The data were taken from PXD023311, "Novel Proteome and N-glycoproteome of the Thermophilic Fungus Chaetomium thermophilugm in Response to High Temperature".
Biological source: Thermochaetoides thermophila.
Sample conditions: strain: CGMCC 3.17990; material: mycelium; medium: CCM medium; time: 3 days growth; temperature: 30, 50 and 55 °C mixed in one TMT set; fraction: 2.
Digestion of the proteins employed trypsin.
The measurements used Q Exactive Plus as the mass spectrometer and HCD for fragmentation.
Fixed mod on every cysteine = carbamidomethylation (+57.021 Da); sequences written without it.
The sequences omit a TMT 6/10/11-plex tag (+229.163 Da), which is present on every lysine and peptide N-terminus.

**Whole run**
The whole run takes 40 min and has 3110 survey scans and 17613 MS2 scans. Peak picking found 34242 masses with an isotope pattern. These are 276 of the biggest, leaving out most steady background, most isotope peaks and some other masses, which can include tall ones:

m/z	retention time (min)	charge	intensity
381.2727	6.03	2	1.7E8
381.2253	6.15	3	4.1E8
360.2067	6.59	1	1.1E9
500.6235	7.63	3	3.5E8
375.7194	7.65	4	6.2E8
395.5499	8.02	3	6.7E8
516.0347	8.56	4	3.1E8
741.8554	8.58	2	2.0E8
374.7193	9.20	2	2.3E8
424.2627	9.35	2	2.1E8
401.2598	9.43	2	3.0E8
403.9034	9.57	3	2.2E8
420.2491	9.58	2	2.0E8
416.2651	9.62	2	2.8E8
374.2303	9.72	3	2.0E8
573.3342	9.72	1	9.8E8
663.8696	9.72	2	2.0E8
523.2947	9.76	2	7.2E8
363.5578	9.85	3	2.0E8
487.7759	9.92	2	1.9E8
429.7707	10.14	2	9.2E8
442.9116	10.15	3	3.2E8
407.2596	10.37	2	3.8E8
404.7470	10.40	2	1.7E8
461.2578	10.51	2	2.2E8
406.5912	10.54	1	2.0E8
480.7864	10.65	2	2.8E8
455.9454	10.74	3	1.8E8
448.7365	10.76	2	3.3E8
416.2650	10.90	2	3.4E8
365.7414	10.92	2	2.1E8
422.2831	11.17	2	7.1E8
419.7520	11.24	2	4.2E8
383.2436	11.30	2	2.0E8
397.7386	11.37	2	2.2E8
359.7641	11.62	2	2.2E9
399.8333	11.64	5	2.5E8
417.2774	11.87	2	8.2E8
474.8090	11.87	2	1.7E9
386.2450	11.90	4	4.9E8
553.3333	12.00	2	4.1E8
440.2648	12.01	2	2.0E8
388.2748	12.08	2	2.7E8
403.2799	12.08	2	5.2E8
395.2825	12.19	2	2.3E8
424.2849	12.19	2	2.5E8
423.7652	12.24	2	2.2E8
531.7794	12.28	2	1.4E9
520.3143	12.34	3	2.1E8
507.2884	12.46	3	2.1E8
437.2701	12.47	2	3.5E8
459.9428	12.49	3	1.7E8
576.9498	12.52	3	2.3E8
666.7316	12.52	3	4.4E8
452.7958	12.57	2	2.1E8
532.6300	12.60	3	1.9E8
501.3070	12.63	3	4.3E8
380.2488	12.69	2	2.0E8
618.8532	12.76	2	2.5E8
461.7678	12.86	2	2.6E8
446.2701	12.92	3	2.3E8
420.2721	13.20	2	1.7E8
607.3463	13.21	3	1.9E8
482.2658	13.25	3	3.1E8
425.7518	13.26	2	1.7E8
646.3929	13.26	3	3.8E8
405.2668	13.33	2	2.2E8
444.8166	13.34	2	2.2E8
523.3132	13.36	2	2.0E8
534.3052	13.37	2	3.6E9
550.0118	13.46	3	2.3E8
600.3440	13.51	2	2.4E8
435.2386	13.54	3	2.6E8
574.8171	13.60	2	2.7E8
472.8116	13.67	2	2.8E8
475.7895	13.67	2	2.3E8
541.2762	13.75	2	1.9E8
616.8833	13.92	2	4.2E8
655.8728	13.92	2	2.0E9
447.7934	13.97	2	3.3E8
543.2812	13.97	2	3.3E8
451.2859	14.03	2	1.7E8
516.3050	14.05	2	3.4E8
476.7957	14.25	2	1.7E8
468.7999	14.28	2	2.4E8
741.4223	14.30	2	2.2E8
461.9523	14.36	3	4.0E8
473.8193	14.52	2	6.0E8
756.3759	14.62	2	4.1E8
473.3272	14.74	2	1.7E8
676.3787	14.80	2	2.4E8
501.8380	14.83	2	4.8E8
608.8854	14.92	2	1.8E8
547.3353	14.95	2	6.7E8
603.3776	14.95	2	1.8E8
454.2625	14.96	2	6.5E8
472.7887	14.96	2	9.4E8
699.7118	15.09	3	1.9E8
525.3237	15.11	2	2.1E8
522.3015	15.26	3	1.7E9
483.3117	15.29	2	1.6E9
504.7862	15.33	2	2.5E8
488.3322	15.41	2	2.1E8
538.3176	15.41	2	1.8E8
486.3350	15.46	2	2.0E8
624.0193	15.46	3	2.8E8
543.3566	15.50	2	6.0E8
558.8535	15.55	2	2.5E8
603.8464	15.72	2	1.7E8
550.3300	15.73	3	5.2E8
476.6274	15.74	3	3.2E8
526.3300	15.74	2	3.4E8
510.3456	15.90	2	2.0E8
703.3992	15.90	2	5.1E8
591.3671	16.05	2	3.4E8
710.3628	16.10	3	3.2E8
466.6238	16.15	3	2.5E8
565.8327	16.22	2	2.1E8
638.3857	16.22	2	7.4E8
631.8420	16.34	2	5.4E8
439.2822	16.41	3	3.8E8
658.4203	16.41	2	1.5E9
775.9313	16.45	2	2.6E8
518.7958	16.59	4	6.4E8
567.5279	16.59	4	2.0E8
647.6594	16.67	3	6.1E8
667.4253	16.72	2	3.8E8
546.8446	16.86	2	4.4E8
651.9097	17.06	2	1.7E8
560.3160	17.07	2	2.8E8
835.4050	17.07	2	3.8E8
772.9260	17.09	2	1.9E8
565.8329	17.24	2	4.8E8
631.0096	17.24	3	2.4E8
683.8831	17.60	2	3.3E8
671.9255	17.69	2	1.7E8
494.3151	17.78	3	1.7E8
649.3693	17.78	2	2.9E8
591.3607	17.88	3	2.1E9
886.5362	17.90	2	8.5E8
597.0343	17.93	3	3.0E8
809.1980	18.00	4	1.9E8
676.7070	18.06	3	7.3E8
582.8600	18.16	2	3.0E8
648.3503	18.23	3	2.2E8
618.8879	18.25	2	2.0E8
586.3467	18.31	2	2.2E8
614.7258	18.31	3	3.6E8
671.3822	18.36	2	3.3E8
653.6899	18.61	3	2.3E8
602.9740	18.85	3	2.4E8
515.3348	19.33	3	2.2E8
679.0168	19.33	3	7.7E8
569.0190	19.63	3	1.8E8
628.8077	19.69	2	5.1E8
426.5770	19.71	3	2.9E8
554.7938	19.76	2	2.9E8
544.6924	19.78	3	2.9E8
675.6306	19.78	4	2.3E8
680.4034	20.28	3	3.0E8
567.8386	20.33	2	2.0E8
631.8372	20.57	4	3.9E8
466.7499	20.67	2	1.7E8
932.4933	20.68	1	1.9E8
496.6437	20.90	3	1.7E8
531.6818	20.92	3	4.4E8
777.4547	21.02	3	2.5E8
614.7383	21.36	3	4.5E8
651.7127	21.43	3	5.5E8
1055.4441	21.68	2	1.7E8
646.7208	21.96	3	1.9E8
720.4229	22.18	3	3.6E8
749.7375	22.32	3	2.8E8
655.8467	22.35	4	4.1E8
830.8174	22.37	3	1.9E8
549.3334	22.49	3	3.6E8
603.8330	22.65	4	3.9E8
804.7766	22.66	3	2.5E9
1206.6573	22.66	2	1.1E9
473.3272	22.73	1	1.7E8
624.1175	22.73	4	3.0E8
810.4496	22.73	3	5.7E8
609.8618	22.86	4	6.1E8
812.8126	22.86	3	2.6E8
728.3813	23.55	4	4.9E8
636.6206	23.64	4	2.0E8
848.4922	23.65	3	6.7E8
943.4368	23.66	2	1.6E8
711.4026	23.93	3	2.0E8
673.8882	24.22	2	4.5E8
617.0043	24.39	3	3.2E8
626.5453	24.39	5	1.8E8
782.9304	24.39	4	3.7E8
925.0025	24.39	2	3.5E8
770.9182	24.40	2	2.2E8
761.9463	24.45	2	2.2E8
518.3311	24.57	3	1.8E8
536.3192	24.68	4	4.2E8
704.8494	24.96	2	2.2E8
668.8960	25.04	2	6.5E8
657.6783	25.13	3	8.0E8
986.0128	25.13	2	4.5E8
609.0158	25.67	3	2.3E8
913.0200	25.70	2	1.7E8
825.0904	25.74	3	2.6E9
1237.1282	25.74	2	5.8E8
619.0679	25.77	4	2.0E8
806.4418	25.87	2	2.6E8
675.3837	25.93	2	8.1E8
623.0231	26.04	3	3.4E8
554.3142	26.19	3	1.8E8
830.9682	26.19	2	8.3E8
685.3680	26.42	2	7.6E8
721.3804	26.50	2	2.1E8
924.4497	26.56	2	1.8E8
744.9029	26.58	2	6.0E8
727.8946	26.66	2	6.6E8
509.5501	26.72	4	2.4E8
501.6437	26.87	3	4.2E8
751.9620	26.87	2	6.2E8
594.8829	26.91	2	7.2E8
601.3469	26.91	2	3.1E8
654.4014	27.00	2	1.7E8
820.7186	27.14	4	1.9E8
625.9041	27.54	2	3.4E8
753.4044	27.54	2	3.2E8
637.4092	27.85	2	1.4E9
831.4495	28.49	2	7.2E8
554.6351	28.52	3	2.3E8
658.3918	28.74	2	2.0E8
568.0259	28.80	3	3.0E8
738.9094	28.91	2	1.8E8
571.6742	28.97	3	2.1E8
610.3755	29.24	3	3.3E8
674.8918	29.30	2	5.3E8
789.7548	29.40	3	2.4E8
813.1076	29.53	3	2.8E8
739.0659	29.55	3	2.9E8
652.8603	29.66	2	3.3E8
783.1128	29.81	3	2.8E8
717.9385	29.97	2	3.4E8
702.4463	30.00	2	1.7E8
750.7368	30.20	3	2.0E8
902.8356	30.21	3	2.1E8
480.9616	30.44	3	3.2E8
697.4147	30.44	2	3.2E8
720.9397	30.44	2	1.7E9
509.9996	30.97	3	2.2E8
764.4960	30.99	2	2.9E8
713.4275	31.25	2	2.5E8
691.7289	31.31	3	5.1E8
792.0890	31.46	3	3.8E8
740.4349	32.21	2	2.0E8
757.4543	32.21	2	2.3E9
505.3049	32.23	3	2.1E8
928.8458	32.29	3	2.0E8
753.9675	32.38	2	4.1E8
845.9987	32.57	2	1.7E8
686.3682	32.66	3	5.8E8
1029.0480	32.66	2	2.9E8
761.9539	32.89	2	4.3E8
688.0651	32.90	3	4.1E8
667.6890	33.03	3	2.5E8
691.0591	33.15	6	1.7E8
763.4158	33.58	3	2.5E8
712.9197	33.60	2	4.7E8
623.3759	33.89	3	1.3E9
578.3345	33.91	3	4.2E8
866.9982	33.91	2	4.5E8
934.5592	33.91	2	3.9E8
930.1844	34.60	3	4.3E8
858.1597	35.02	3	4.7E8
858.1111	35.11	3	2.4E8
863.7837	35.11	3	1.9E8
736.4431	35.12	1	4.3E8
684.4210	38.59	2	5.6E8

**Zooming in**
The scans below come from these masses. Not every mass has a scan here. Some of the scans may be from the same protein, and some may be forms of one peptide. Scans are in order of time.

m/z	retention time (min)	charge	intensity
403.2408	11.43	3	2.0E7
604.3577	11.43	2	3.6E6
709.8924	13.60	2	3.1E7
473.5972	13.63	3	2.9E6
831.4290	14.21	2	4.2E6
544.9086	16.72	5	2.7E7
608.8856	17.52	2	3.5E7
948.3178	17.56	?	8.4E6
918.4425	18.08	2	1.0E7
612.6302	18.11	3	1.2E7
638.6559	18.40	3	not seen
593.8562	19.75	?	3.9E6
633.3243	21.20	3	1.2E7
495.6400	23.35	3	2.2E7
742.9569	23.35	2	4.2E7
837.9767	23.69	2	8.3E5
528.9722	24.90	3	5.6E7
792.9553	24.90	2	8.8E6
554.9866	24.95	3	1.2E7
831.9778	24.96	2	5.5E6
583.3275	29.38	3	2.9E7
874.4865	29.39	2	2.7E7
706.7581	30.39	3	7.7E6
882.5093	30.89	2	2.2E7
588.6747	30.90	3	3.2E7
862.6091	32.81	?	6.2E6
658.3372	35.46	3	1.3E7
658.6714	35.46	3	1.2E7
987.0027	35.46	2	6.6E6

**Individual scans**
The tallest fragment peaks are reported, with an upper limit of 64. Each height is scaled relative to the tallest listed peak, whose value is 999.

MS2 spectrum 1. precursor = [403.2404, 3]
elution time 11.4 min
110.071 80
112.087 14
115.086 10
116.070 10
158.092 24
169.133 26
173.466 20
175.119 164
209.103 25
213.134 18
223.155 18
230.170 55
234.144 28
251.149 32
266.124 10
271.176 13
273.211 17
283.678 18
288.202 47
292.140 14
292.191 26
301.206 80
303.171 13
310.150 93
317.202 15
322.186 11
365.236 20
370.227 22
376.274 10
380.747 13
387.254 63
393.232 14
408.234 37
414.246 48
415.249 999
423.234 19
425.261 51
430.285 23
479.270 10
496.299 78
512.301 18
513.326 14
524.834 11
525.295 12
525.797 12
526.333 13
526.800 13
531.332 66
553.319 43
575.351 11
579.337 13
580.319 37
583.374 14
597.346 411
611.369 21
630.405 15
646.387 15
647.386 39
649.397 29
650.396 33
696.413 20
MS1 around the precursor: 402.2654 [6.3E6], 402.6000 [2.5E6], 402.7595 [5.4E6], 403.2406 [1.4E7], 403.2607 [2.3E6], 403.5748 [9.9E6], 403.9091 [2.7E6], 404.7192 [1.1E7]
Fragment ions:
y1 +R: 175.12
y2 +L: 288.20
y3 +H: 425.26
y3^2+: 213.13
y4 +A: 496.30
y5 +T: 597.35
y6 +V: 696.41
b1 +A: 301.21
b2 +N: 415.25
b3 +P: 512.30
b4 +V: 611.37
y1-17: 158.09
y2-17: 271.18
y3-17: 408.23
y4-17: 479.27
y5-18: 579.34
y5-17: 580.32
a1: 273.21
a2: 387.25
a4: 583.37
int(AH): 209.10
int(HL-28): 223.16
int(HL): 251.15
int(TAH-18): 292.14
int(TAH): 310.15
int(AHL): 322.19
int(TAHL): 423.23
immonium H: 110.07
immonium R-17: 112.09
cleaved tag: 230.17
What it could be:
- ANPVTAHLR (99%)
Protein: Ubiquinone biosynthesis monooxygenase-like protein (CTHT_0057100, G0SCG2, Chaetomium thermophilum)

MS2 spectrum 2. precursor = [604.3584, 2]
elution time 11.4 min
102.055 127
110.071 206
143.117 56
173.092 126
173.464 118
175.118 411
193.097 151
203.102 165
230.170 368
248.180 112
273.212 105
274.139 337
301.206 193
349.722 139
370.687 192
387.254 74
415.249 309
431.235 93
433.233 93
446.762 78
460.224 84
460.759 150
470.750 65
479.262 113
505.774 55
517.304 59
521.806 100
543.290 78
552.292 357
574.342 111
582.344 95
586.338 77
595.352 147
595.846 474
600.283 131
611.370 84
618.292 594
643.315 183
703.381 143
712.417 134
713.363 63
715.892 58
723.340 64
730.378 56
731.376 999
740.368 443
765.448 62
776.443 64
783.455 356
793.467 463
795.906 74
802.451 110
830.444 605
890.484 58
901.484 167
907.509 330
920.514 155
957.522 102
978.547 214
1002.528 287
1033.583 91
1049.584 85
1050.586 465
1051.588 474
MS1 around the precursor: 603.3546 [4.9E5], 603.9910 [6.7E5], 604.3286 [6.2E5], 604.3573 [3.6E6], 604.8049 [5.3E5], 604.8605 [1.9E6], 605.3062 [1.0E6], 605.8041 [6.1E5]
The same neutral mass as scan 1, in a different charge state and at about the same time. The peaks in common include scan 1's b1, b2, b4 and y1.
Fragment ions:
y1 +R: 175.12
y7: 793.47
y8 +N: 907.51
b1 +A: 301.21
b2 +N: 415.25
b4 +PV: 611.37
b5 +T: 712.42
b6 +A: 783.46
b7 +H: 920.51
b7^2+: 460.76
b8^2+ +L: 517.30
y7-17: 776.44
y8-17: 890.48
b6-18: 765.45
a1: 273.21
a2: 387.25
parent-18^2+: 595.35
parent-17^2+: 595.85
immonium H: 110.07
cleaved tag: 230.17
What it could be:
- ANPVTAHLR (99%)
Protein: Ubiquinone biosynthesis monooxygenase-like protein (CTHT_0057100, G0SCG2, Chaetomium thermophilum)

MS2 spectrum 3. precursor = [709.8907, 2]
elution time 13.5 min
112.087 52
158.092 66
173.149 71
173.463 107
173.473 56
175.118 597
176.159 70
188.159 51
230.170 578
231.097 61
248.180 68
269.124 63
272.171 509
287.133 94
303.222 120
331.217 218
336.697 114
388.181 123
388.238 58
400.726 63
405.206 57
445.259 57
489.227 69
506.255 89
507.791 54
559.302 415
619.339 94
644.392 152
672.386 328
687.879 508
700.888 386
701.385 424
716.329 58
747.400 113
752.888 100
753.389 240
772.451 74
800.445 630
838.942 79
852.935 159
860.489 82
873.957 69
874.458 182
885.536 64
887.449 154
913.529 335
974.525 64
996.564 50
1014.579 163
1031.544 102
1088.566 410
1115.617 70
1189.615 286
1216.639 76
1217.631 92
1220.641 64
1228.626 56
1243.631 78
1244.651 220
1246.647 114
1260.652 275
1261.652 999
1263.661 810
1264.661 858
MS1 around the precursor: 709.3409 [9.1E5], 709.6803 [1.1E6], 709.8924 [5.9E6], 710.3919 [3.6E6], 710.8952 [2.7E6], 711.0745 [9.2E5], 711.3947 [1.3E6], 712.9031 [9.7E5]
Fragment ions:
y1 +R: 175.12
y3 +TE: 405.21
y4 +T: 506.26
y5 +L: 619.34
y6 +Q: 747.40
y7 +I: 860.49
y8 +N: 974.53
y9 +G: 1031.54
y10 +G: 1088.57
b1 +T: 331.22
b2 +G: 388.24
b3 +G: 445.26
b4 +N: 559.30
b5 +I: 672.39
b6 +Q: 800.45
b7 +L: 913.53
b8 +T: 1014.58
b9 +T: 1115.62
y1-17: 158.09
y2-17: 287.13
y3-17: 388.18
y4-17: 489.23
b8-18: 996.56
a1: 303.22
a5: 644.39
a6: 772.45
a7: 885.54
parent-18^2+: 700.89
int(TE): 231.10
immonium R-17: 112.09
cleaved tag: 230.17
parent-18^2+ iso1: 701.39
What it could be:
- TGGNIQLTTER (99%)
Protein: Coupling of ubiquitin conjugation to ER degradation protein 1 (CTHT_0033060, G0S5I3, Chaetomium thermophilum)

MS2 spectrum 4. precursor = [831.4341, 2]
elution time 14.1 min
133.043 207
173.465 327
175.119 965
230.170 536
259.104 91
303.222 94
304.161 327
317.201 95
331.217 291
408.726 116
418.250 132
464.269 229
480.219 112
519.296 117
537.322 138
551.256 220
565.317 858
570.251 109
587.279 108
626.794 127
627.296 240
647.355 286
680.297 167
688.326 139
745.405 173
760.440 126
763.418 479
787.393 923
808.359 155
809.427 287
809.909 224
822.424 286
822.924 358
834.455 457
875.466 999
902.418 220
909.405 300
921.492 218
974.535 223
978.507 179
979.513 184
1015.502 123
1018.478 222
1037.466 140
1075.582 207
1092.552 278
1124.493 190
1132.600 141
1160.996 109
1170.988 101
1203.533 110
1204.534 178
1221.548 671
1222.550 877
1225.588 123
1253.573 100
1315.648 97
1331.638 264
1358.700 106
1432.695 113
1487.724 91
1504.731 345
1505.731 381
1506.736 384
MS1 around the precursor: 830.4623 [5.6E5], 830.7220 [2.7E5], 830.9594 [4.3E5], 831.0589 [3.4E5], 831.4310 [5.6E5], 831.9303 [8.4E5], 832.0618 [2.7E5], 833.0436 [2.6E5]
Fragment ions:
y1 +R: 175.12
y2 +E: 304.16
y5 +GPE: 587.28
y6 +T: 688.33
y7 +V: 787.39
y8 +D: 902.42
y9 +I: 1015.50
y12 +STQ: 1331.64
b1 +T: 331.22
b2 +S: 418.25
b3 +T: 519.30
b4 +Q: 647.36
b5 +I: 760.44
b6 +D: 875.47
b7 +V: 974.54
b8 +T: 1075.58
b9 +G: 1132.60
b11 +PE: 1358.70
y5-17: 570.25
a1: 303.22
parent-18^2+: 822.42
parent-17^2+: 822.92
cleaved tag: 230.17
What it could be:
- TSTQIDVTGPEER (90%)
Protein: Kinesin-like protein (CTHT_0068430, G0SH24, Chaetomium thermophilum)

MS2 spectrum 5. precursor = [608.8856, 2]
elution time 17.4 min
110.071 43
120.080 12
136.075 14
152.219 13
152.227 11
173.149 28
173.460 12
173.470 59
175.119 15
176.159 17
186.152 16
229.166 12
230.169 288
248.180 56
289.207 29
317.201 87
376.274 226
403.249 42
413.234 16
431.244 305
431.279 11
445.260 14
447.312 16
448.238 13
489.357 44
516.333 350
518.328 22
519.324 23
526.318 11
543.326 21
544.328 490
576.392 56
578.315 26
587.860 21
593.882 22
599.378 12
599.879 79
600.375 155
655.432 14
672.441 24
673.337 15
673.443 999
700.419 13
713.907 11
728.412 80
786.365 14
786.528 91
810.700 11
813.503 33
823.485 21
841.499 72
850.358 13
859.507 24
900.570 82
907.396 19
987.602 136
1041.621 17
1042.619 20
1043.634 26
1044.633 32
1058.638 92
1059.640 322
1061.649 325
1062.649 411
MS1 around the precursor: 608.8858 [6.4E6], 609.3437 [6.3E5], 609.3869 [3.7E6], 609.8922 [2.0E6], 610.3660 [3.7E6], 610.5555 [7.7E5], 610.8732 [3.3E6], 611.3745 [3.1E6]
Fragment ions:
y1 +K: 376.27
y2 +I: 489.36
y3 +S: 576.39
y4 +P: 673.44
y5 +I: 786.53
y6 +N: 900.57
b1 +S: 317.20
b2 +N: 431.24
b3 +I: 544.33
b5 +PS: 728.41
b6 +I: 841.50
y4-18: 655.43
b2-18: 413.23
b3-18: 526.32
b6-18: 823.49
a1: 289.21
a2: 403.25
a3: 516.33
a5: 700.42
a6: 813.50
parent-18^2+: 599.88
parent-17^2+: 600.38
cleaved tag: 230.17
What it could be:
- SNIPSIK (99%)
Protein: Putative rho-GTPase-activating protein (CTHT_0029220, G0S834, Chaetomium thermophilum)

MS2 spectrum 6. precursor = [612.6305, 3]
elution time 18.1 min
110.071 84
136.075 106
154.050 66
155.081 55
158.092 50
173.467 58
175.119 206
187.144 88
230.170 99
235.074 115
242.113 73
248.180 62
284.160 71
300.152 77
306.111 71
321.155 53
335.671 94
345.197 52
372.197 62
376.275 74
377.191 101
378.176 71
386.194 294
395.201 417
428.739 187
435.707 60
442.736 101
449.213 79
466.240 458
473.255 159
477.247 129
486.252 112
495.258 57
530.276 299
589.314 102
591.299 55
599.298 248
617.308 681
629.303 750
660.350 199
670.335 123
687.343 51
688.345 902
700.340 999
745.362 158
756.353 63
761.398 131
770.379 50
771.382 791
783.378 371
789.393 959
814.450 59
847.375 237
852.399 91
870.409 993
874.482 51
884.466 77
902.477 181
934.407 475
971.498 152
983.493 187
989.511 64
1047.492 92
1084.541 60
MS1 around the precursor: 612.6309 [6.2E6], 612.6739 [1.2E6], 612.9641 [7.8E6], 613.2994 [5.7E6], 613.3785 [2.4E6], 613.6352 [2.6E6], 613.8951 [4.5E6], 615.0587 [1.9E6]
Fragment ions:
y1 +R: 175.12
y3 +GY: 395.20
y4 +A: 466.24
y5 +Y: 629.30
y6 +A: 700.34
y7 +M(+15.99): 847.38
y8 +S: 934.41
y9 +L: 1047.49
b1 +D: 345.20
b3 +GA: 473.26
b4 +G: 530.28
b5 +S: 617.31
b6 +A: 688.35
b7 +T: 789.39
b8 +L: 902.48
b9 +S: 989.51
y1-17: 158.09
y2-17: 321.16
y3-18: 377.19
y3-17: 378.18
y4-17: 449.21
y7-64: 783.38
y8-64: 870.41
y9-64: 983.49
y10-64: 1084.54
b5-18: 599.30
b6-18: 670.34
b7-18: 771.38
b8-18: 884.47
b9-18: 971.50
a5: 589.31
a6: 660.35
a7: 761.40
a8: 874.48
parent-64^3+: 591.30
int(SM(+15.99)): 235.07
int(SM(+15.99)A): 306.11
immonium Y: 136.08
cleaved tag: 230.17
What it could be:
- DGAGSATLSM(+15.99)AYAGYR (99%)
Protein: Malate dehydrogenase (CTHT_0070260, G0SHJ7, Chaetomium thermophilum)

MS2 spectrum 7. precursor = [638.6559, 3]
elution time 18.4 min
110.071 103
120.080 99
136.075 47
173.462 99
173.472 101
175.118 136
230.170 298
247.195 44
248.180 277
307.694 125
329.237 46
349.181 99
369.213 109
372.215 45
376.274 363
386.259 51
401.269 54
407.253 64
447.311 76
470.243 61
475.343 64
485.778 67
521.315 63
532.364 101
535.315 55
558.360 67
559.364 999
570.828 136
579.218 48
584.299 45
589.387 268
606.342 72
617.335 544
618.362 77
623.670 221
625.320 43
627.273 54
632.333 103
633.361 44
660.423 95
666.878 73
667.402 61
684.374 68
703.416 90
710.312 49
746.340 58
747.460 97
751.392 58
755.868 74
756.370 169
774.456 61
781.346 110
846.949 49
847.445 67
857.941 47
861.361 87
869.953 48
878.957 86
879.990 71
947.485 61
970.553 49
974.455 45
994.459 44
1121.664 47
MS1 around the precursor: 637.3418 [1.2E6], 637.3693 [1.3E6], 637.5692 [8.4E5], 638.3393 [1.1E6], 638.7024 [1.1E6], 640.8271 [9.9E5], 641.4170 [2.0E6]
Fragment ions:
y1 +R: 175.12
y3 +SS: 349.18
y5 +YD: 627.27
b3^2+ +RLD: 307.69
b4^2+ +E: 372.22
b7 +LGG: 970.55
b7^2+: 485.78
b8^2+ +V: 535.32
b9^2+ +A: 570.83
y6-64: 710.31
y7-64: 781.35
y10-64: 994.46
immonium Y: 136.08
cleaved tag: 230.17
What it could be:
- RLDELGGVAM(+15.99)YDSSR (90%)
Protein: Ubiquinone biosynthesis monooxygenase-like protein (CTHT_0057100, G0SCG2, Chaetomium thermophilum)

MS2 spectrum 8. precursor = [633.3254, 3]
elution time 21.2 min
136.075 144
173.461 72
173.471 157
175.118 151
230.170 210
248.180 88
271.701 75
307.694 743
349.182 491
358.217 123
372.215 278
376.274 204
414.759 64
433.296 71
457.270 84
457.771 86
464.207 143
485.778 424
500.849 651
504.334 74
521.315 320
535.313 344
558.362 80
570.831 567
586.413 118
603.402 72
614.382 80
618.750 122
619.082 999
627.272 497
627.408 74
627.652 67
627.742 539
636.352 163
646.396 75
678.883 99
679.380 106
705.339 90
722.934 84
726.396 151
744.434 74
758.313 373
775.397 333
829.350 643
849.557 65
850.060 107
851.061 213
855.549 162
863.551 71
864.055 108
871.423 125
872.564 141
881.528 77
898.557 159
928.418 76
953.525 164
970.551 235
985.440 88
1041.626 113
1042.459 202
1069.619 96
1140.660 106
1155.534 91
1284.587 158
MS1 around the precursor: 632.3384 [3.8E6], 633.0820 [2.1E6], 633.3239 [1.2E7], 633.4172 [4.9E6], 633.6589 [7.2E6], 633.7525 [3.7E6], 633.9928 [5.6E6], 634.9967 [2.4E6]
Relative to scan 7, this peptide measures about 15.99 Da lighter. Shared peaks include scan 7's b4^2+, b7, b7^2+, b8^2+, b9^2+, y1, y3 and y5.
Fragment ions:
y1 +R: 175.12
y3 +SS: 349.18
y4 +D: 464.21
y5 +Y: 627.27
y6 +M: 758.31
y7 +A: 829.35
y8 +V: 928.42
y9 +G: 985.44
y10 +G: 1042.46
y11 +L: 1155.53
y12 +E: 1284.59
b3 +RLD: 614.38
b3^2+: 307.69
b4^2+ +E: 372.22
b6^2+ +LG: 457.27
b7 +G: 970.55
b7^2+: 485.78
b8 +V: 1069.62
b8^2+: 535.31
b9 +A: 1140.66
b9^2+: 570.83
b10^2+ +M: 636.35
b12^2+ +YD: 775.40
b4-17: 726.40
b7-17: 953.53
a8: 1041.63
parent-17^3+: 627.65
immonium Y: 136.08
cleaved tag: 230.17
b6^2+ iso1: 457.77
What it could be:
- RLDELGGVAMYDSSR (99%)
Protein: Ubiquinone biosynthesis monooxygenase-like protein (CTHT_0057100, G0SCG2, Chaetomium thermophilum)

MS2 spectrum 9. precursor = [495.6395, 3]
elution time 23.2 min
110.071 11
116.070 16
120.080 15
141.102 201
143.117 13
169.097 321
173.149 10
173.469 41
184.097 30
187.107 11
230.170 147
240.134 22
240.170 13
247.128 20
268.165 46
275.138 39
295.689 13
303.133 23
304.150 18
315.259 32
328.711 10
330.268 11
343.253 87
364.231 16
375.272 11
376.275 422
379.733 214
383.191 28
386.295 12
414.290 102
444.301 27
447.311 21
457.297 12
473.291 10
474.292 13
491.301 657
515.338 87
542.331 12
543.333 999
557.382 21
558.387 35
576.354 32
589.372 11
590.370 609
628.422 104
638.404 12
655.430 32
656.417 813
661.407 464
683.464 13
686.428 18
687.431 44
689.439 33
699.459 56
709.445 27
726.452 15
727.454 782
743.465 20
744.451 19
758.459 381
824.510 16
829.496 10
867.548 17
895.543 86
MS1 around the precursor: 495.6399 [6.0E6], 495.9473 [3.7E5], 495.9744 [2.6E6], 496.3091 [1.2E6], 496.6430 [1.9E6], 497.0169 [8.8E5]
Fragment ions:
y1 +K: 376.28
y2 +D: 491.30
y3 +V: 590.37
y3^2+: 295.69
y4 +A: 661.41
y5 +P: 758.46
y5^2+: 379.73
y6 +A: 829.50
b1 +L: 343.25
b2 +A: 414.29
b3 +E: 543.33
b4 +I: 656.42
b5 +A: 727.45
b6 +P: 824.51
b7 +A: 895.54
y2-18: 473.29
b4-18: 638.40
b5-18: 709.45
a1: 315.26
a2: 386.30
a3: 515.34
a4: 628.42
a5: 699.46
a7: 867.55
int(AP-28): 141.10
int(AP): 169.10
int(APA): 240.13
int(PAV): 268.17
int(PAVD): 383.19
cleaved tag: 230.17
What it could be:
- LAEIAPAVDK (99%)
Protein: Putative rho-GTPase-activating protein (CTHT_0029220, G0S834, Chaetomium thermophilum)

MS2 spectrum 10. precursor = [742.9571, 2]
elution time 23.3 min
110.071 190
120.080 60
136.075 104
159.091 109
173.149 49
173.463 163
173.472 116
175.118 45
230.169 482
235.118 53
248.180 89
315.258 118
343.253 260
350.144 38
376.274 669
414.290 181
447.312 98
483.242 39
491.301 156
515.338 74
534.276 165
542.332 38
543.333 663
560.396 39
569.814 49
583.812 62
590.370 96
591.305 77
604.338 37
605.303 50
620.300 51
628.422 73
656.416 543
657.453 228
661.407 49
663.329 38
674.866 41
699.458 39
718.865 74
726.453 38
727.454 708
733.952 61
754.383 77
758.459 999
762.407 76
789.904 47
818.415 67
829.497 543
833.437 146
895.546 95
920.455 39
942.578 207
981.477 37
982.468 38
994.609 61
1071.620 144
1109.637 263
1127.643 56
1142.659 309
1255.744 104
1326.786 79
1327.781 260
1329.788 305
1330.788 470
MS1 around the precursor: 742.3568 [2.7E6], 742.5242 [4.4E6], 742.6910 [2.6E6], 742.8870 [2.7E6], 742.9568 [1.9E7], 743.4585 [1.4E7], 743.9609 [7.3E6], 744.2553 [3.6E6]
The same neutral mass as scan 9, at another charge and at about the same time. Shared peaks include that scan's b5, b7, y1, y2, y3, y4, y5 and y6.
Fragment ions:
y1 +K: 376.27
y2 +D: 491.30
y3 +V: 590.37
y4 +A: 661.41
y5 +P: 758.46
y6 +A: 829.50
y7 +I: 942.58
y8 +E: 1071.62
y9 +A: 1142.66
b1 +L: 343.25
b2 +A: 414.29
b3 +E: 543.33
b4 +I: 656.42
b5 +A: 727.45
b7 +PA: 895.55
b8 +V: 994.61
b9 +D: 1109.64
a1: 315.26
a3: 515.34
a4: 628.42
a5: 699.46
parent-18^2+: 733.95
cleaved tag: 230.17
What it could be:
- LAEIAPAVDK (99%)
Protein: Putative rho-GTPase-activating protein (CTHT_0029220, G0S834, Chaetomium thermophilum)

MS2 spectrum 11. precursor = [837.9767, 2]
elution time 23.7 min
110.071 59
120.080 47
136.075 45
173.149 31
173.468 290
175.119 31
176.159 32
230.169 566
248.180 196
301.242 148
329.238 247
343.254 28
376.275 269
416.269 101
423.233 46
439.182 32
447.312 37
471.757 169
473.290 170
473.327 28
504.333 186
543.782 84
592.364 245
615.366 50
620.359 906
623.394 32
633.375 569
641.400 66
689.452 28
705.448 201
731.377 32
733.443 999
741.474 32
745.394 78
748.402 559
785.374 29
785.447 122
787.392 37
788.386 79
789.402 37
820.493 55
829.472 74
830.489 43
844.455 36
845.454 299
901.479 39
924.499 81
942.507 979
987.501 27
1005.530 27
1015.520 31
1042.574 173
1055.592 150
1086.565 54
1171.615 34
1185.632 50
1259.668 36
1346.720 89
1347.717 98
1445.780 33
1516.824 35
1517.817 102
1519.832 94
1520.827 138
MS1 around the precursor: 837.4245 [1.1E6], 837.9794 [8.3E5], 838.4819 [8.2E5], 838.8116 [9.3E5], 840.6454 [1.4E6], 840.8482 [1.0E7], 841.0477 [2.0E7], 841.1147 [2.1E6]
Fragment ions:
y1 +K: 376.28
y2 +A: 447.31
y3 +G: 504.33
y4 +E: 633.38
y5 +N(+0.98): 748.40
y6 +P: 845.45
y6^2+: 423.23
y7 +P: 942.51
y7^2+: 471.76
y8 +L: 1055.59
y10 +GF: 1259.67
y11 +S: 1346.72
b1 +V: 329.24
b2 +S: 416.27
b3 +G: 473.29
b4 +F: 620.36
b5 +L: 733.44
b6 +P: 830.49
b8 +PN(+0.98): 1042.57
b9 +E: 1171.62
y4-18: 615.37
y5-17: 731.38
y7-18: 924.50
y9-17: 1185.63
a1: 301.24
a4: 592.36
a5: 705.45
int(PPN(+0.98)E): 439.18
immonium F: 120.08
cleaved tag: 230.17
y11 iso1: 1347.72
What it could be:
- VSGFLPPN(+0.98)EGAK (99%)
Protein: Malate dehydrogenase (CTHT_0070260, G0SHJ7, Chaetomium thermophilum)

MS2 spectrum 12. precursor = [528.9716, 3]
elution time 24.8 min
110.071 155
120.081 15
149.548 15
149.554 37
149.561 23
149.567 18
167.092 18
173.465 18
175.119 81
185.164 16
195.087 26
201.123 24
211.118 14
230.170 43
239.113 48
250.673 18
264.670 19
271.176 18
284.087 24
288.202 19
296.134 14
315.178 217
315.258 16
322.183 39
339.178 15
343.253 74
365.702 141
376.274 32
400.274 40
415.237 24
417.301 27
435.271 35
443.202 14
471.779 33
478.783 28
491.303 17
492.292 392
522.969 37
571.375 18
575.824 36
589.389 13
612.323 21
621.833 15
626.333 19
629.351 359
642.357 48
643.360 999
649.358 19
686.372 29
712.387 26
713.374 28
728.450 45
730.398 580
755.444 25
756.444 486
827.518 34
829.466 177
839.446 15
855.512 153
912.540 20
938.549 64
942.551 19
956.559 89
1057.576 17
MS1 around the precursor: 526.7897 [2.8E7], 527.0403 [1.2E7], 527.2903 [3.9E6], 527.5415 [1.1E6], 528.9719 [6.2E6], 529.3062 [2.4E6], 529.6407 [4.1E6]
Fragment ions:
y1 +R: 175.12
y2 +L: 288.20
y3 +F: 435.27
y4 +G: 492.29
y5 +H: 629.35
y5^2+: 315.18
y6 +T: 730.40
y6^2+: 365.70
y7 +V: 829.47
y7^2+: 415.24
y8 +L: 942.55
y8^2+: 471.78
y9 +D: 1057.58
y11^2+ +GQ: 621.83
b1 +I: 343.25
b2 +G: 400.27
b4 +QD: 643.36
b5 +L: 756.44
b6 +V: 855.51
b7 +T: 956.56
b9^2+ +HG: 575.82
b10^2+ +F: 649.36
y2-17: 271.18
y5-17: 612.32
y6-18: 712.39
y6-17: 713.37
b4-17: 626.33
b7-18: 938.55
a1: 315.26
a5: 728.45
a6: 827.52
parent-18^3+: 522.97
int(HG-28): 167.09
int(HG): 195.09
int(VT): 201.12
int(TH-28): 211.12
int(TH): 239.11
int(THG): 296.13
int(THGF): 443.20
immonium H: 110.07
immonium F: 120.08
cleaved tag: 230.17
What it could be:
- IGQDLVTHGFLR (99%)
Protein: Putative rho-GTPase-activating protein (CTHT_0029220, G0S834, Chaetomium thermophilum)

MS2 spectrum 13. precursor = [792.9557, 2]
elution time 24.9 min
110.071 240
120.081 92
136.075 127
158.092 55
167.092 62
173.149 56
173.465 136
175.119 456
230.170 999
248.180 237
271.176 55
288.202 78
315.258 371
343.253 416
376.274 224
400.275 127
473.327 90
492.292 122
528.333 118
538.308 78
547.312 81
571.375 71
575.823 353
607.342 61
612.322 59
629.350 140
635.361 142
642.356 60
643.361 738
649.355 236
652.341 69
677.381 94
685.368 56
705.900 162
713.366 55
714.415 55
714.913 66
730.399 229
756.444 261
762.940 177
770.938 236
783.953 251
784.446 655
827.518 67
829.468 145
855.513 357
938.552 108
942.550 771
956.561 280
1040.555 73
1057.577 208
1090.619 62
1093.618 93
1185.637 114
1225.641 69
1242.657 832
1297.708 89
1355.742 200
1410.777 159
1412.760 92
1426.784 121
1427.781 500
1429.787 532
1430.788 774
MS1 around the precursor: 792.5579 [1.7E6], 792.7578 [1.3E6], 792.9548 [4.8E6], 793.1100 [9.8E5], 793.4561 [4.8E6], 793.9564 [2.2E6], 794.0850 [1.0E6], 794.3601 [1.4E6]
The same neutral mass as scan 12, in a different charge state and at about the same time. Recurring here: that scan's y1, y2, y4, y5, y6, y7, y8 and y9.
Fragment ions:
y1 +R: 175.12
y2 +L: 288.20
y4 +GF: 492.29
y5 +H: 629.35
y6 +T: 730.40
y7 +V: 829.47
y8 +L: 942.55
y9 +D: 1057.58
y10 +Q: 1185.64
y11 +G: 1242.66
b1 +I: 343.25
b2 +G: 400.28
b3 +Q: 528.33
b4 +D: 643.36
b5 +L: 756.44
b6 +V: 855.51
b7 +T: 956.56
b8 +H: 1093.62
b8^2+: 547.31
b9^2+ +G: 575.82
b10 +F: 1297.71
b10^2+: 649.36
b11^2+ +L: 705.90
y1-17: 158.09
y2-17: 271.18
y5-17: 612.32
y6-17: 713.37
y9-17: 1040.56
y11-17: 1225.64
b7-18: 938.55
b8-18^2+: 538.31
a1: 315.26
a6: 827.52
parent-18^2+: 783.95
parent-17^2+: 784.45
immonium H: 110.07
immonium F: 120.08
cleaved tag: 230.17
What it could be:
- IGQDLVTHGFLR (99%)
Protein: Putative rho-GTPase-activating protein (CTHT_0029220, G0S834, Chaetomium thermophilum)

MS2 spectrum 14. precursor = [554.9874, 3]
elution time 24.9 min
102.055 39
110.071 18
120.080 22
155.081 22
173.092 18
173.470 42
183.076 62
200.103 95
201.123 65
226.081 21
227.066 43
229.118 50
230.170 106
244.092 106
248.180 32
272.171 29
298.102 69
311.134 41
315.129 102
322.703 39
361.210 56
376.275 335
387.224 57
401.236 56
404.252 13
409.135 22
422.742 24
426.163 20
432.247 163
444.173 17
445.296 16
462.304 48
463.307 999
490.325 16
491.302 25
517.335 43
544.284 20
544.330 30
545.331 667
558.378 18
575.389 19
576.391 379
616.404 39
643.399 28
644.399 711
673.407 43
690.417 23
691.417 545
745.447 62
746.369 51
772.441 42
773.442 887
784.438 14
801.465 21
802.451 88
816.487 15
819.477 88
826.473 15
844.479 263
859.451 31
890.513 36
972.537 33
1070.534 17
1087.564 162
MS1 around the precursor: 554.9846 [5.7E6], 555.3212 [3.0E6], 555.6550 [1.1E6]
Fragment ions:
y1 +K: 376.28
y2 +S: 463.31
y3 +L: 576.39
y4 +D: 691.42
y5 +Q: 819.48
y6 +A: 890.51
b1 +M: 361.21
b2 +A: 432.25
b3 +L: 545.33
b4 +V: 644.40
b5 +E: 773.44
b6 +A: 844.48
b7 +Q: 972.54
b8 +D: 1087.56
y2-18: 445.30
y3-18: 558.38
y4-18: 673.41
y5-18: 801.47
y5-17: 802.45
y5-18^2+: 401.24
b6-18: 826.47
b8-17: 1070.53
a2: 404.25
a3: 517.34
a4: 616.40
a5: 745.45
a6: 816.49
int(AQ): 200.10
int(LS): 201.12
int(VE): 229.12
int(QD): 244.09
int(AQD): 315.13
int(EAQD): 444.17
immonium E: 102.06
cleaved tag: 230.17
What it could be:
- MALVEAQDLSK (99%)
Protein: Ubiquinone biosynthesis monooxygenase-like protein (CTHT_0057100, G0SCG2, Chaetomium thermophilum)

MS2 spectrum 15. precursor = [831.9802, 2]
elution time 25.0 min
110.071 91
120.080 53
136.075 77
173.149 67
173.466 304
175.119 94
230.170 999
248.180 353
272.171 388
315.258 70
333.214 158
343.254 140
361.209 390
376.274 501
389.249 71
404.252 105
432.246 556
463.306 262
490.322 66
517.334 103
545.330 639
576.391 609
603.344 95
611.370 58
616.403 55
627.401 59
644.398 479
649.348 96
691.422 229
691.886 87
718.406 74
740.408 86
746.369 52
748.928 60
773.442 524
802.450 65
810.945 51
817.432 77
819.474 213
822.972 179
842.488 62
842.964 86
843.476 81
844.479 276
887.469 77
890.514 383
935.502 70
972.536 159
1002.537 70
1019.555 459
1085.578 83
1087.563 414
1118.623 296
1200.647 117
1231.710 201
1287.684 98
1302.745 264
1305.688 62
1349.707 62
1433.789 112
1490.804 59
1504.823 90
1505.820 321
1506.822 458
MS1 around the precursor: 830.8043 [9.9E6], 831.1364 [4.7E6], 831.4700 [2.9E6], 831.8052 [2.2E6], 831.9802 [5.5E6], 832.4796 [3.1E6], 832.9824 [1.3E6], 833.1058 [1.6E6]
The same neutral mass as scan 14, in a different charge state and at about the same time. Shared peaks include that scan's b7, b8, y1, y2, y3, y4, y5 and y6.
Fragment ions:
y1 +K: 376.27
y2 +S: 463.31
y3 +L: 576.39
y4 +D: 691.42
y5 +Q: 819.47
y6 +A: 890.51
y7 +E: 1019.56
y8 +V: 1118.62
y9 +L: 1231.71
y10 +A: 1302.75
b1 +M: 361.21
b2 +A: 432.25
b3 +L: 545.33
b4 +V: 644.40
b5 +E: 773.44
b6 +A: 844.48
b7 +Q: 972.54
b8 +D: 1087.56
b9 +L: 1200.65
b10 +S: 1287.68
y5-17: 802.45
y7-17: 1002.54
a1: 333.21
a2: 404.25
a3: 517.33
a4: 616.40
parent-18^2+: 822.97
cleaved tag: 230.17
What it could be:
- MALVEAQDLSK (99%)
Protein: Ubiquinone biosynthesis monooxygenase-like protein (CTHT_0057100, G0SCG2, Chaetomium thermophilum)

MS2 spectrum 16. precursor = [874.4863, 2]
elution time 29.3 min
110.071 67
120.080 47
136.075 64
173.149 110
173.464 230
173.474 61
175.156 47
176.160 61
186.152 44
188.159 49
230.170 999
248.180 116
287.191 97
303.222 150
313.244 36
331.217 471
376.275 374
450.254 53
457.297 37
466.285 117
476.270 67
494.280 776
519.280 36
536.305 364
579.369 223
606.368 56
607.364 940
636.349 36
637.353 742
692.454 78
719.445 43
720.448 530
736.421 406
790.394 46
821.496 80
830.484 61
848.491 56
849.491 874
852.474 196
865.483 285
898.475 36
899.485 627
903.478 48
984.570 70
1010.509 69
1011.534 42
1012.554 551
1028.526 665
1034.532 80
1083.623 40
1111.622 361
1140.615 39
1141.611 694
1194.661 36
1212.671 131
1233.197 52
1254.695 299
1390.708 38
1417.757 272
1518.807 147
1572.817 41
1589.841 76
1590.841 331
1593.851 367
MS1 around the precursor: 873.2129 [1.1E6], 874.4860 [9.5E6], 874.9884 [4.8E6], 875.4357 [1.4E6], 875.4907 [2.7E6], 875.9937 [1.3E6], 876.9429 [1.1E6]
Fragment ions:
y1 +K: 376.28
y2 +C: 536.31
y3 +T: 637.35
y4 +V: 736.42
y5 +Y: 899.49
y6 +E: 1028.53
y7 +I: 1141.61
y8 +I: 1254.70
y9 +Y: 1417.76
b1 +T: 331.22
b2 +Y: 494.28
b3 +I: 607.36
b4 +I: 720.45
b5 +E: 849.49
b6 +Y: 1012.55
b7 +V: 1111.62
b8 +T: 1212.67
y2-17: 519.28
y6-18: 1010.51
b2-18: 476.27
b8-18: 1194.66
a1: 303.22
a2: 466.29
a3: 579.37
a4: 692.45
a5: 821.50
a7: 1083.62
parent-18^2+: 865.48
immonium Y: 136.08
cleaved tag: 230.17
What it could be:
- TYIIEYVTCK (99%)
Protein: Initiation factor 2 beta-like protein (CTHT_0051270, G0SDC3, Chaetomium thermophilum)

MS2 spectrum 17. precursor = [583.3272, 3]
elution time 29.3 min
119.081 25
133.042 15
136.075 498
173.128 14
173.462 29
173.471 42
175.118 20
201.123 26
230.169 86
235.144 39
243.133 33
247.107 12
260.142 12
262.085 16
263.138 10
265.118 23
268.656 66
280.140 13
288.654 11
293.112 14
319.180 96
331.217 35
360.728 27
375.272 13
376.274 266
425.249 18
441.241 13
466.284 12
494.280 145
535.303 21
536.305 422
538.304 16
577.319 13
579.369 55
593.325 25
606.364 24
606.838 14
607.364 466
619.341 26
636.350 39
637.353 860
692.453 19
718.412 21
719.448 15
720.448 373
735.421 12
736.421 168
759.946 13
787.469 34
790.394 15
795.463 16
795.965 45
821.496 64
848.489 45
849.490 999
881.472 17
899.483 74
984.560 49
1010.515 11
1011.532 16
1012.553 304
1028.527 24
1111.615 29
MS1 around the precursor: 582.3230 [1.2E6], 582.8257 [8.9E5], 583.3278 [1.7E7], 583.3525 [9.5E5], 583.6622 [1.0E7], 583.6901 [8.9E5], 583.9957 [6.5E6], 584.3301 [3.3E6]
The same neutral mass as scan 16, at another charge and at about the same time. Recurring here: scan 16's b6, b7, y1, y2, y3, y4, y5 and y6.
Fragment ions:
y1 +K: 376.27
y2 +C: 536.31
y2^2+: 268.66
y3 +T: 637.35
y3^2+: 319.18
y4 +V: 736.42
y5 +Y: 899.48
y6 +E: 1028.53
b1 +T: 331.22
b2 +Y: 494.28
b3 +I: 607.36
b4 +I: 720.45
b5 +E: 849.49
b6 +Y: 1012.55
b7 +V: 1111.62
y2-17^2+: 260.14
y3-18: 619.34
y4-18: 718.41
y5-18: 881.47
y5-18^2+: 441.24
y6-18: 1010.52
a2: 466.28
a3: 579.37
a4: 692.45
a5: 821.50
a6: 984.56
parent-18^3+: 577.32
int(VT-28): 173.13
int(VT): 201.12
int(YV-28): 235.14
int(IE): 243.13
int(TC): 262.09
int(YV): 263.14
int(EY-28): 265.12
int(EY): 293.11
immonium C(cam): 133.04
immonium Y: 136.08
cleaved tag: 230.17
What it could be:
- TYIIEYVTCK (99%)
Protein: Initiation factor 2 beta-like protein (CTHT_0051270, G0SDC3, Chaetomium thermophilum)

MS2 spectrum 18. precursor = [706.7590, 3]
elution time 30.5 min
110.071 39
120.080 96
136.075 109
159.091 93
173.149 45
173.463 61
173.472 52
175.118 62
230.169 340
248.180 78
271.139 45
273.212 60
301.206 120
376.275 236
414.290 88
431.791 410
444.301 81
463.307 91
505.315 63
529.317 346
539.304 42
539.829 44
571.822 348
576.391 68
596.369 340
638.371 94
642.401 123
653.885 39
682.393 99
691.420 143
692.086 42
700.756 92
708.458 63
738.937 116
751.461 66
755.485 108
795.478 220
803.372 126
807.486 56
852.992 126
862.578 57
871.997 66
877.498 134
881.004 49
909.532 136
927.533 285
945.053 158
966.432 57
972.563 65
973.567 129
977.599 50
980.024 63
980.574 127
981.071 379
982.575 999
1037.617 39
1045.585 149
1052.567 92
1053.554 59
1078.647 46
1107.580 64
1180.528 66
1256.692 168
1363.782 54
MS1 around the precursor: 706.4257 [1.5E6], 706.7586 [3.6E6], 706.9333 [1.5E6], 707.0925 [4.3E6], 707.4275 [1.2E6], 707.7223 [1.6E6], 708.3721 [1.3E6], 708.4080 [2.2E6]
Fragment ions:
y1 +K: 376.28
y2 +E: 505.32
y3 +K: 862.58
y3^2+: 431.79
y4 +D: 977.60
y5 +T: 1078.65
y5^2+: 539.83
y6^2+ +L: 596.37
y7^2+ +D: 653.89
y8 +G: 1363.78
y8^2+: 682.39
y9^2+ +L: 738.94
y10^2+ +I: 795.48
y11^2+ +D: 852.99
y12^2+ +I: 909.53
b1 +A: 301.21
b2 +I: 414.29
b3 +D: 529.32
b4 +I: 642.40
b5 +L: 755.49
b7 +GD: 927.53
b10 +LTD: 1256.69
b12^2+ +KE: 872.00
a1: 273.21
parent-18^3+: 700.76
cleaved tag: 230.17
What it could be:
- AIDILGDLTDKEK (99%)
Protein: Malate dehydrogenase (CTHT_0070260, G0SHJ7, Chaetomium thermophilum)

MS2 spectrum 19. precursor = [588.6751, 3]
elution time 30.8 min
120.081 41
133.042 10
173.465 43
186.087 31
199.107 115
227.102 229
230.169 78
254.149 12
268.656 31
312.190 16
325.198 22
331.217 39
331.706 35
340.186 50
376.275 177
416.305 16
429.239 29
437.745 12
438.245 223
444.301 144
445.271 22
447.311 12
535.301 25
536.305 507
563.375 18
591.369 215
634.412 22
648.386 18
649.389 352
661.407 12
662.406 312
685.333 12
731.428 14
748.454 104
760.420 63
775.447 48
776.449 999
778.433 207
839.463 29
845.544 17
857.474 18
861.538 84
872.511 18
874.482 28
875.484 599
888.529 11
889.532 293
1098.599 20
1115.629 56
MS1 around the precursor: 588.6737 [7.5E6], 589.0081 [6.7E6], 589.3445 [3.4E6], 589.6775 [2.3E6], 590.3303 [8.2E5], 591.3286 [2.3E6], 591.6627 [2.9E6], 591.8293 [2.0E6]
Fragment ions:
y1 +K: 376.28
y2 +C: 536.31
y2^2+: 268.66
y3 +I: 649.39
y3^2+: 325.20
y4 +E: 778.43
y5 +P: 875.48
y5^2+: 438.25
b1 +T: 331.22
b2 +I: 444.30
b3 +F: 591.37
b4 +A: 662.41
b5 +N: 776.45
b6 +L: 889.53
b8 +PE: 1115.63
y4-18: 760.42
y5-18: 857.47
y5-18^2+: 429.24
b6-17: 872.51
b8-17: 1098.60
a2: 416.31
a3: 563.38
a4: 634.41
a5: 748.45
a6: 861.54
int(AN): 186.09
int(PE-28): 199.11
int(PE): 227.10
int(LPE): 340.19
immonium F: 120.08
immonium C(cam): 133.04
cleaved tag: 230.17
What it could be:
- TIFANLPEICK (99%)
Protein: Initiation factor 2 beta-like protein (CTHT_0051270, G0SDC3, Chaetomium thermophilum)

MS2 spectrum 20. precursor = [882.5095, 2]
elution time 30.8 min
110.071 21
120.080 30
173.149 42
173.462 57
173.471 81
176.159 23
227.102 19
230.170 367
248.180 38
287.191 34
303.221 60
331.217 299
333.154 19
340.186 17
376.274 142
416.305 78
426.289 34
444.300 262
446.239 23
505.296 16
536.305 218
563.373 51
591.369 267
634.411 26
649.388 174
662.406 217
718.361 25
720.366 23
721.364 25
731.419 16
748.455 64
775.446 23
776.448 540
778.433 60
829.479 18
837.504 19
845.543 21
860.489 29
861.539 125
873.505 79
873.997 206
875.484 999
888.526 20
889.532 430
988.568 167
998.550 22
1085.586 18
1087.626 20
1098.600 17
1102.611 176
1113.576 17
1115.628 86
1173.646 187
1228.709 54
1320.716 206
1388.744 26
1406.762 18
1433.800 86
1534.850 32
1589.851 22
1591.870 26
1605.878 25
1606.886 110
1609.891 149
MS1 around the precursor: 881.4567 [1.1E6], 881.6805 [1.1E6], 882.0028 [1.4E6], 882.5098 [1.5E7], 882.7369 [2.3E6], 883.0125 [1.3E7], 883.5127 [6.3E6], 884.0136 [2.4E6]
Same neutral mass as scan 19, in a different charge state and at about the same time. The peaks in common include scan 19's b5, b6, b8, y1, y2, y3, y4 and y5.
Fragment ions:
y1 +K: 376.27
y2 +C: 536.31
y3 +I: 649.39
y4 +E: 778.43
y5 +P: 875.48
y6 +L: 988.57
y7 +N: 1102.61
y8 +A: 1173.65
y9 +F: 1320.72
y10 +I: 1433.80
b1 +T: 331.22
b2 +I: 444.30
b3 +F: 591.37
b4 +A: 662.41
b5 +N: 776.45
b6 +L: 889.53
b8 +PE: 1115.63
b9 +I: 1228.71
b10 +C: 1388.74
y7-17: 1085.59
b2-18: 426.29
b8-17: 1098.60
a1: 303.22
a2: 416.31
a3: 563.37
a4: 634.41
a5: 748.46
a6: 861.54
a8: 1087.63
parent-18^2+: 873.51
parent-17^2+: 874.00
int(PE): 227.10
int(FAN): 333.15
int(LPE): 340.19
int(IFAN): 446.24
immonium F: 120.08
cleaved tag: 230.17
What it could be:
- TIFANLPEICK (99%)
Protein: Initiation factor 2 beta-like protein (CTHT_0051270, G0SDC3, Chaetomium thermophilum)

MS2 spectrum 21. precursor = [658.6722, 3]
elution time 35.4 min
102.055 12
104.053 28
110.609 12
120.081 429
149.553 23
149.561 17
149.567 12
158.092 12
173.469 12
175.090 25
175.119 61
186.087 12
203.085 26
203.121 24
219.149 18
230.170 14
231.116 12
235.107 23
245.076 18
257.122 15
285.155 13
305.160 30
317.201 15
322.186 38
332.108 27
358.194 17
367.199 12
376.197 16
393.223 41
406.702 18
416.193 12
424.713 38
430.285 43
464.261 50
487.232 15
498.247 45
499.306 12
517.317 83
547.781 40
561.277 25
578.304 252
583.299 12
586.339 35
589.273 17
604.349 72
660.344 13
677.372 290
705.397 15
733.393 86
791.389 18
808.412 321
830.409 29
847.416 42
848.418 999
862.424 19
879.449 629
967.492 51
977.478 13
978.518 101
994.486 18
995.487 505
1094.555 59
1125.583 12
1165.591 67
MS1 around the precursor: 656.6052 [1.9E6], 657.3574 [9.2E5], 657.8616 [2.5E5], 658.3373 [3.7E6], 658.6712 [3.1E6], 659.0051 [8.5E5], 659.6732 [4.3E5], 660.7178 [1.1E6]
Fragment ions:
y1 +R: 175.12
y2 +F: 322.19
y3 +A: 393.22
y4 +A: 464.26
y5 +N: 578.30
y6 +V: 677.37
y7 +M: 808.41
y8 +A: 879.45
y9 +V: 978.52
y10 +F: 1125.58
b1 +S: 317.20
b2 +L: 430.29
b3 +S: 517.32
b4 +S: 604.35
b5 +E: 733.39
b6 +D: 848.42
b7 +F: 995.49
b8 +V: 1094.56
b9 +A: 1165.59
y1-17: 158.09
y2-17: 305.16
y3-17: 376.20
y5-17: 561.28
y6-17: 660.34
y7-17: 791.39
y8-17: 862.42
b3-18: 499.31
b4-18: 586.34
b6-18: 830.41
b7-18: 977.48
a5: 705.40
a7: 967.49
int(AM-28): 175.09
int(NA): 186.09
int(AM): 203.09
int(MV-28): 203.12
int(MV): 231.12
int(ED): 245.08
int(NAA): 257.12
int(VNA): 285.16
int(SED): 332.11
int(AMVN): 416.19
immonium E: 102.06
immonium M: 104.05
immonium F: 120.08
cleaved tag: 230.17
What it could be:
- SLSSEDFVAMVNAAFR at M+1 (99%)
Protein: Ubiquinone biosynthesis monooxygenase-like protein (CTHT_0057100, G0SCG2, Chaetomium thermophilum)

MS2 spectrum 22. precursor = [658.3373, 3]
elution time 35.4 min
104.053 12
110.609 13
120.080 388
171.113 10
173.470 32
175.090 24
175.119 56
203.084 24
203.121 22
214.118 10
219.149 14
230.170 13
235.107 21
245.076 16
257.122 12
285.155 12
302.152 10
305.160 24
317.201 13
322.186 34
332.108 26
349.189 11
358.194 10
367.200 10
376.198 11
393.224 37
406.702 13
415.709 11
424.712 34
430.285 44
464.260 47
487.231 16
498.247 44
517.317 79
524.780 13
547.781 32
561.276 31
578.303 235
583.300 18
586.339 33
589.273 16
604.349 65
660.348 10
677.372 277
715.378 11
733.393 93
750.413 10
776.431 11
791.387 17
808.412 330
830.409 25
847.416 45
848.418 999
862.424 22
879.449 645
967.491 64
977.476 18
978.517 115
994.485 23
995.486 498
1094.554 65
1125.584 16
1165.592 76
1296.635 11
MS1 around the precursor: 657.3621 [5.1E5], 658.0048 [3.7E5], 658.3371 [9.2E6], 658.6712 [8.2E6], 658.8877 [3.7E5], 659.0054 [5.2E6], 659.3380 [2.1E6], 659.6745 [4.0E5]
Fragment ions:
y1 +R: 175.12
y2 +F: 322.19
y3 +A: 393.22
y4 +A: 464.26
y5 +N: 578.30
y6 +V: 677.37
y7 +M: 808.41
y8 +A: 879.45
y9 +V: 978.52
y10 +F: 1125.58
b1 +S: 317.20
b2 +L: 430.29
b3 +S: 517.32
b4 +S: 604.35
b5 +E: 733.39
b6 +D: 848.42
b7 +F: 995.49
b8 +V: 1094.55
b9 +A: 1165.59
b10 +M: 1296.64
y2-17: 305.16
y3-17: 376.20
y5-17: 561.28
y6-17: 660.35
y7-17: 791.39
y8-17: 862.42
b4-18: 586.34
b5-18: 715.38
b6-18: 830.41
b7-18: 977.48
a7: 967.49
int(VA): 171.11
int(AM-28): 175.09
int(AM): 203.08
int(VN): 214.12
int(ED): 245.08
int(NAA): 257.12
int(VNA): 285.16
int(VAM): 302.15
int(SED): 332.11
immonium M: 104.05
immonium F: 120.08
cleaved tag: 230.17
What it could be:
- SLSSEDFVAMVNAAFR (99%)
Protein: Ubiquinone biosynthesis monooxygenase-like protein (CTHT_0057100, G0SCG2, Chaetomium thermophilum)

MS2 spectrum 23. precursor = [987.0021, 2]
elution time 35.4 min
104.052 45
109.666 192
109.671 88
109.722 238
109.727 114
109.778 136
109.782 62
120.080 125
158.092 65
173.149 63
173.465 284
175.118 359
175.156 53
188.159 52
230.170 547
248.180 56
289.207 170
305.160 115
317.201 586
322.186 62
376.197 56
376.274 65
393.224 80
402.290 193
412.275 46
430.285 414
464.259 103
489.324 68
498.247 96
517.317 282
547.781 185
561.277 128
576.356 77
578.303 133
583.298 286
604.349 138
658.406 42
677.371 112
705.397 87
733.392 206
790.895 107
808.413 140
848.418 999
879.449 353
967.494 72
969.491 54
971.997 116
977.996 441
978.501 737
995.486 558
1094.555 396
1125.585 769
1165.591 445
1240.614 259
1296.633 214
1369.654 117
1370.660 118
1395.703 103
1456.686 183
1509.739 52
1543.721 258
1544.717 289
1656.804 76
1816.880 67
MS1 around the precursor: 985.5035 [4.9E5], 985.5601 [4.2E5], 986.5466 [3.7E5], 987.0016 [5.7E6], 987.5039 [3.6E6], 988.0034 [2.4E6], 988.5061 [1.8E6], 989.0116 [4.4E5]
Same neutral mass as scan 22, in a different charge state and at about the same time. Recurring here: scan 22's y2, y3, y4, y5, y6, y7, y8 and y10.
Fragment ions:
y1 +R: 175.12
y2 +F: 322.19
y3 +A: 393.22
y4 +A: 464.26
y5 +N: 578.30
y6 +V: 677.37
y7 +M: 808.41
y8 +A: 879.45
y10 +FV: 1125.59
y11 +D: 1240.61
y12 +E: 1369.65
y13 +S: 1456.69
y14 +S: 1543.72
y15 +L: 1656.80
b1 +S: 317.20
b2 +L: 430.29
b3 +S: 517.32
b4 +S: 604.35
b5 +E: 733.39
b6 +D: 848.42
b7 +F: 995.49
b8 +V: 1094.56
b9 +A: 1165.59
b10 +M: 1296.63
b11 +V: 1395.70
b12 +N: 1509.74
y1-17: 158.09
y2-17: 305.16
y3-17: 376.20
y5-17: 561.28
b2-18: 412.28
a1: 289.21
a2: 402.29
a3: 489.32
a4: 576.36
a5: 705.40
a7: 967.49
parent-18^2+: 978.00
immonium M: 104.05
immonium F: 120.08
cleaved tag: 230.17
parent-18^2+ iso1: 978.50
y12 iso1: 1370.66
y14 iso1: 1544.72
What it could be:
- SLSSEDFVAMVNAAFR (99%)
Protein: Ubiquinone biosynthesis monooxygenase-like protein (CTHT_0057100, G0SCG2, Chaetomium thermophilum)

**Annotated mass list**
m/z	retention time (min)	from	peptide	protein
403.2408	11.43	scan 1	ANPVTAHLR	Ubiquinone biosynthesis monooxygenase-like protein (G0SCG2)
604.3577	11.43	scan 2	ANPVTAHLR	Ubiquinone biosynthesis monooxygenase-like protein (G0SCG2)
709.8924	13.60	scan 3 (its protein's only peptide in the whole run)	TGGNIQLTTER	Coupling of ubiquitin conjugation to ER degradation protein 1 (G0S5I3) (rests on one peptide)
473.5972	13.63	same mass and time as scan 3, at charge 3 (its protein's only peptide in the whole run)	TGGNIQLTTER	Coupling of ubiquitin conjugation to ER degradation protein 1 (G0S5I3) (rests on one peptide)
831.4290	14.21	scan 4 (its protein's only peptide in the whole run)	TSTQIDVTGPEER	Kinesin-like protein (G0SH24) (rests on one peptide)
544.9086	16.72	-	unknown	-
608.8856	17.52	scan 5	SNIPSIK	Putative rho-GTPase-activating protein (G0S834)
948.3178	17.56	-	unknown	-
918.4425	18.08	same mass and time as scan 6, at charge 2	DGAGSATLSM(+15.99)AYAGYR	Malate dehydrogenase (G0SHJ7)
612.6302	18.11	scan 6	DGAGSATLSM(+15.99)AYAGYR	Malate dehydrogenase (G0SHJ7)
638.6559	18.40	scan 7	RLDELGGVAM(+15.99)YDSSR	Ubiquinone biosynthesis monooxygenase-like protein (G0SCG2)
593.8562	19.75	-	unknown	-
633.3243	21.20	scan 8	RLDELGGVAMYDSSR	Ubiquinone biosynthesis monooxygenase-like protein (G0SCG2)
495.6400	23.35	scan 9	LAEIAPAVDK	Putative rho-GTPase-activating protein (G0S834)
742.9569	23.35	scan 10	LAEIAPAVDK	Putative rho-GTPase-activating protein (G0S834)
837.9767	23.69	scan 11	VSGFLPPN(+0.98)EGAK	Malate dehydrogenase (G0SHJ7)
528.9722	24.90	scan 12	IGQDLVTHGFLR	Putative rho-GTPase-activating protein (G0S834)
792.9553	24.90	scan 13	IGQDLVTHGFLR	Putative rho-GTPase-activating protein (G0S834)
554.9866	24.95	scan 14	MALVEAQDLSK	Ubiquinone biosynthesis monooxygenase-like protein (G0SCG2)
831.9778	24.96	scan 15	MALVEAQDLSK	Ubiquinone biosynthesis monooxygenase-like protein (G0SCG2)
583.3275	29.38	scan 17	TYIIEYVTCK	Initiation factor 2 beta-like protein (G0SDC3)
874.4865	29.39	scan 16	TYIIEYVTCK	Initiation factor 2 beta-like protein (G0SDC3)
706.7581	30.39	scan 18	AIDILGDLTDKEK	Malate dehydrogenase (G0SHJ7)
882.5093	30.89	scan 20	TIFANLPEICK	Initiation factor 2 beta-like protein (G0SDC3)
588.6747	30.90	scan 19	TIFANLPEICK	Initiation factor 2 beta-like protein (G0SDC3)
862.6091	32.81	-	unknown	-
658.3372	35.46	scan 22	SLSSEDFVAMVNAAFR	Ubiquinone biosynthesis monooxygenase-like protein (G0SCG2)
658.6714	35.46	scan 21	SLSSEDFVAMVNAAFR at M+1	Ubiquinone biosynthesis monooxygenase-like protein (G0SCG2)
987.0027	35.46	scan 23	SLSSEDFVAMVNAAFR	Ubiquinone biosynthesis monooxygenase-like protein (G0SCG2)

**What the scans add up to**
- Scans 1, 2, 7, 8, 14, 15, 21, 22 and 23: 4 peptides of Ubiquinone biosynthesis monooxygenase-like protein (CTHT_0057100, G0SCG2, Chaetomium thermophilum). These scans cover residues 53-72, 157-171 and 286-301 of its 432 residues.
- Scans 5, 9, 10, 12 and 13: 3 peptides of Putative rho-GTPase-activating protein (CTHT_0029220, G0S834, Chaetomium thermophilum). These scans cover residues 52-61, 175-181 and 256-267 of its 899 residues.
- Scans 6, 11 and 18: 3 peptides of Malate dehydrogenase (CTHT_0070260, G0SHJ7, Chaetomium thermophilum). These scans cover residues 54-65, 221-236 and 291-303 of its 330 residues.
- Scans 16, 17, 19 and 20: 2 peptides of Initiation factor 2 beta-like protein (CTHT_0051270, G0SDC3, Chaetomium thermophilum). These scans cover residues 229-239 and 285-294 of its 343 residues.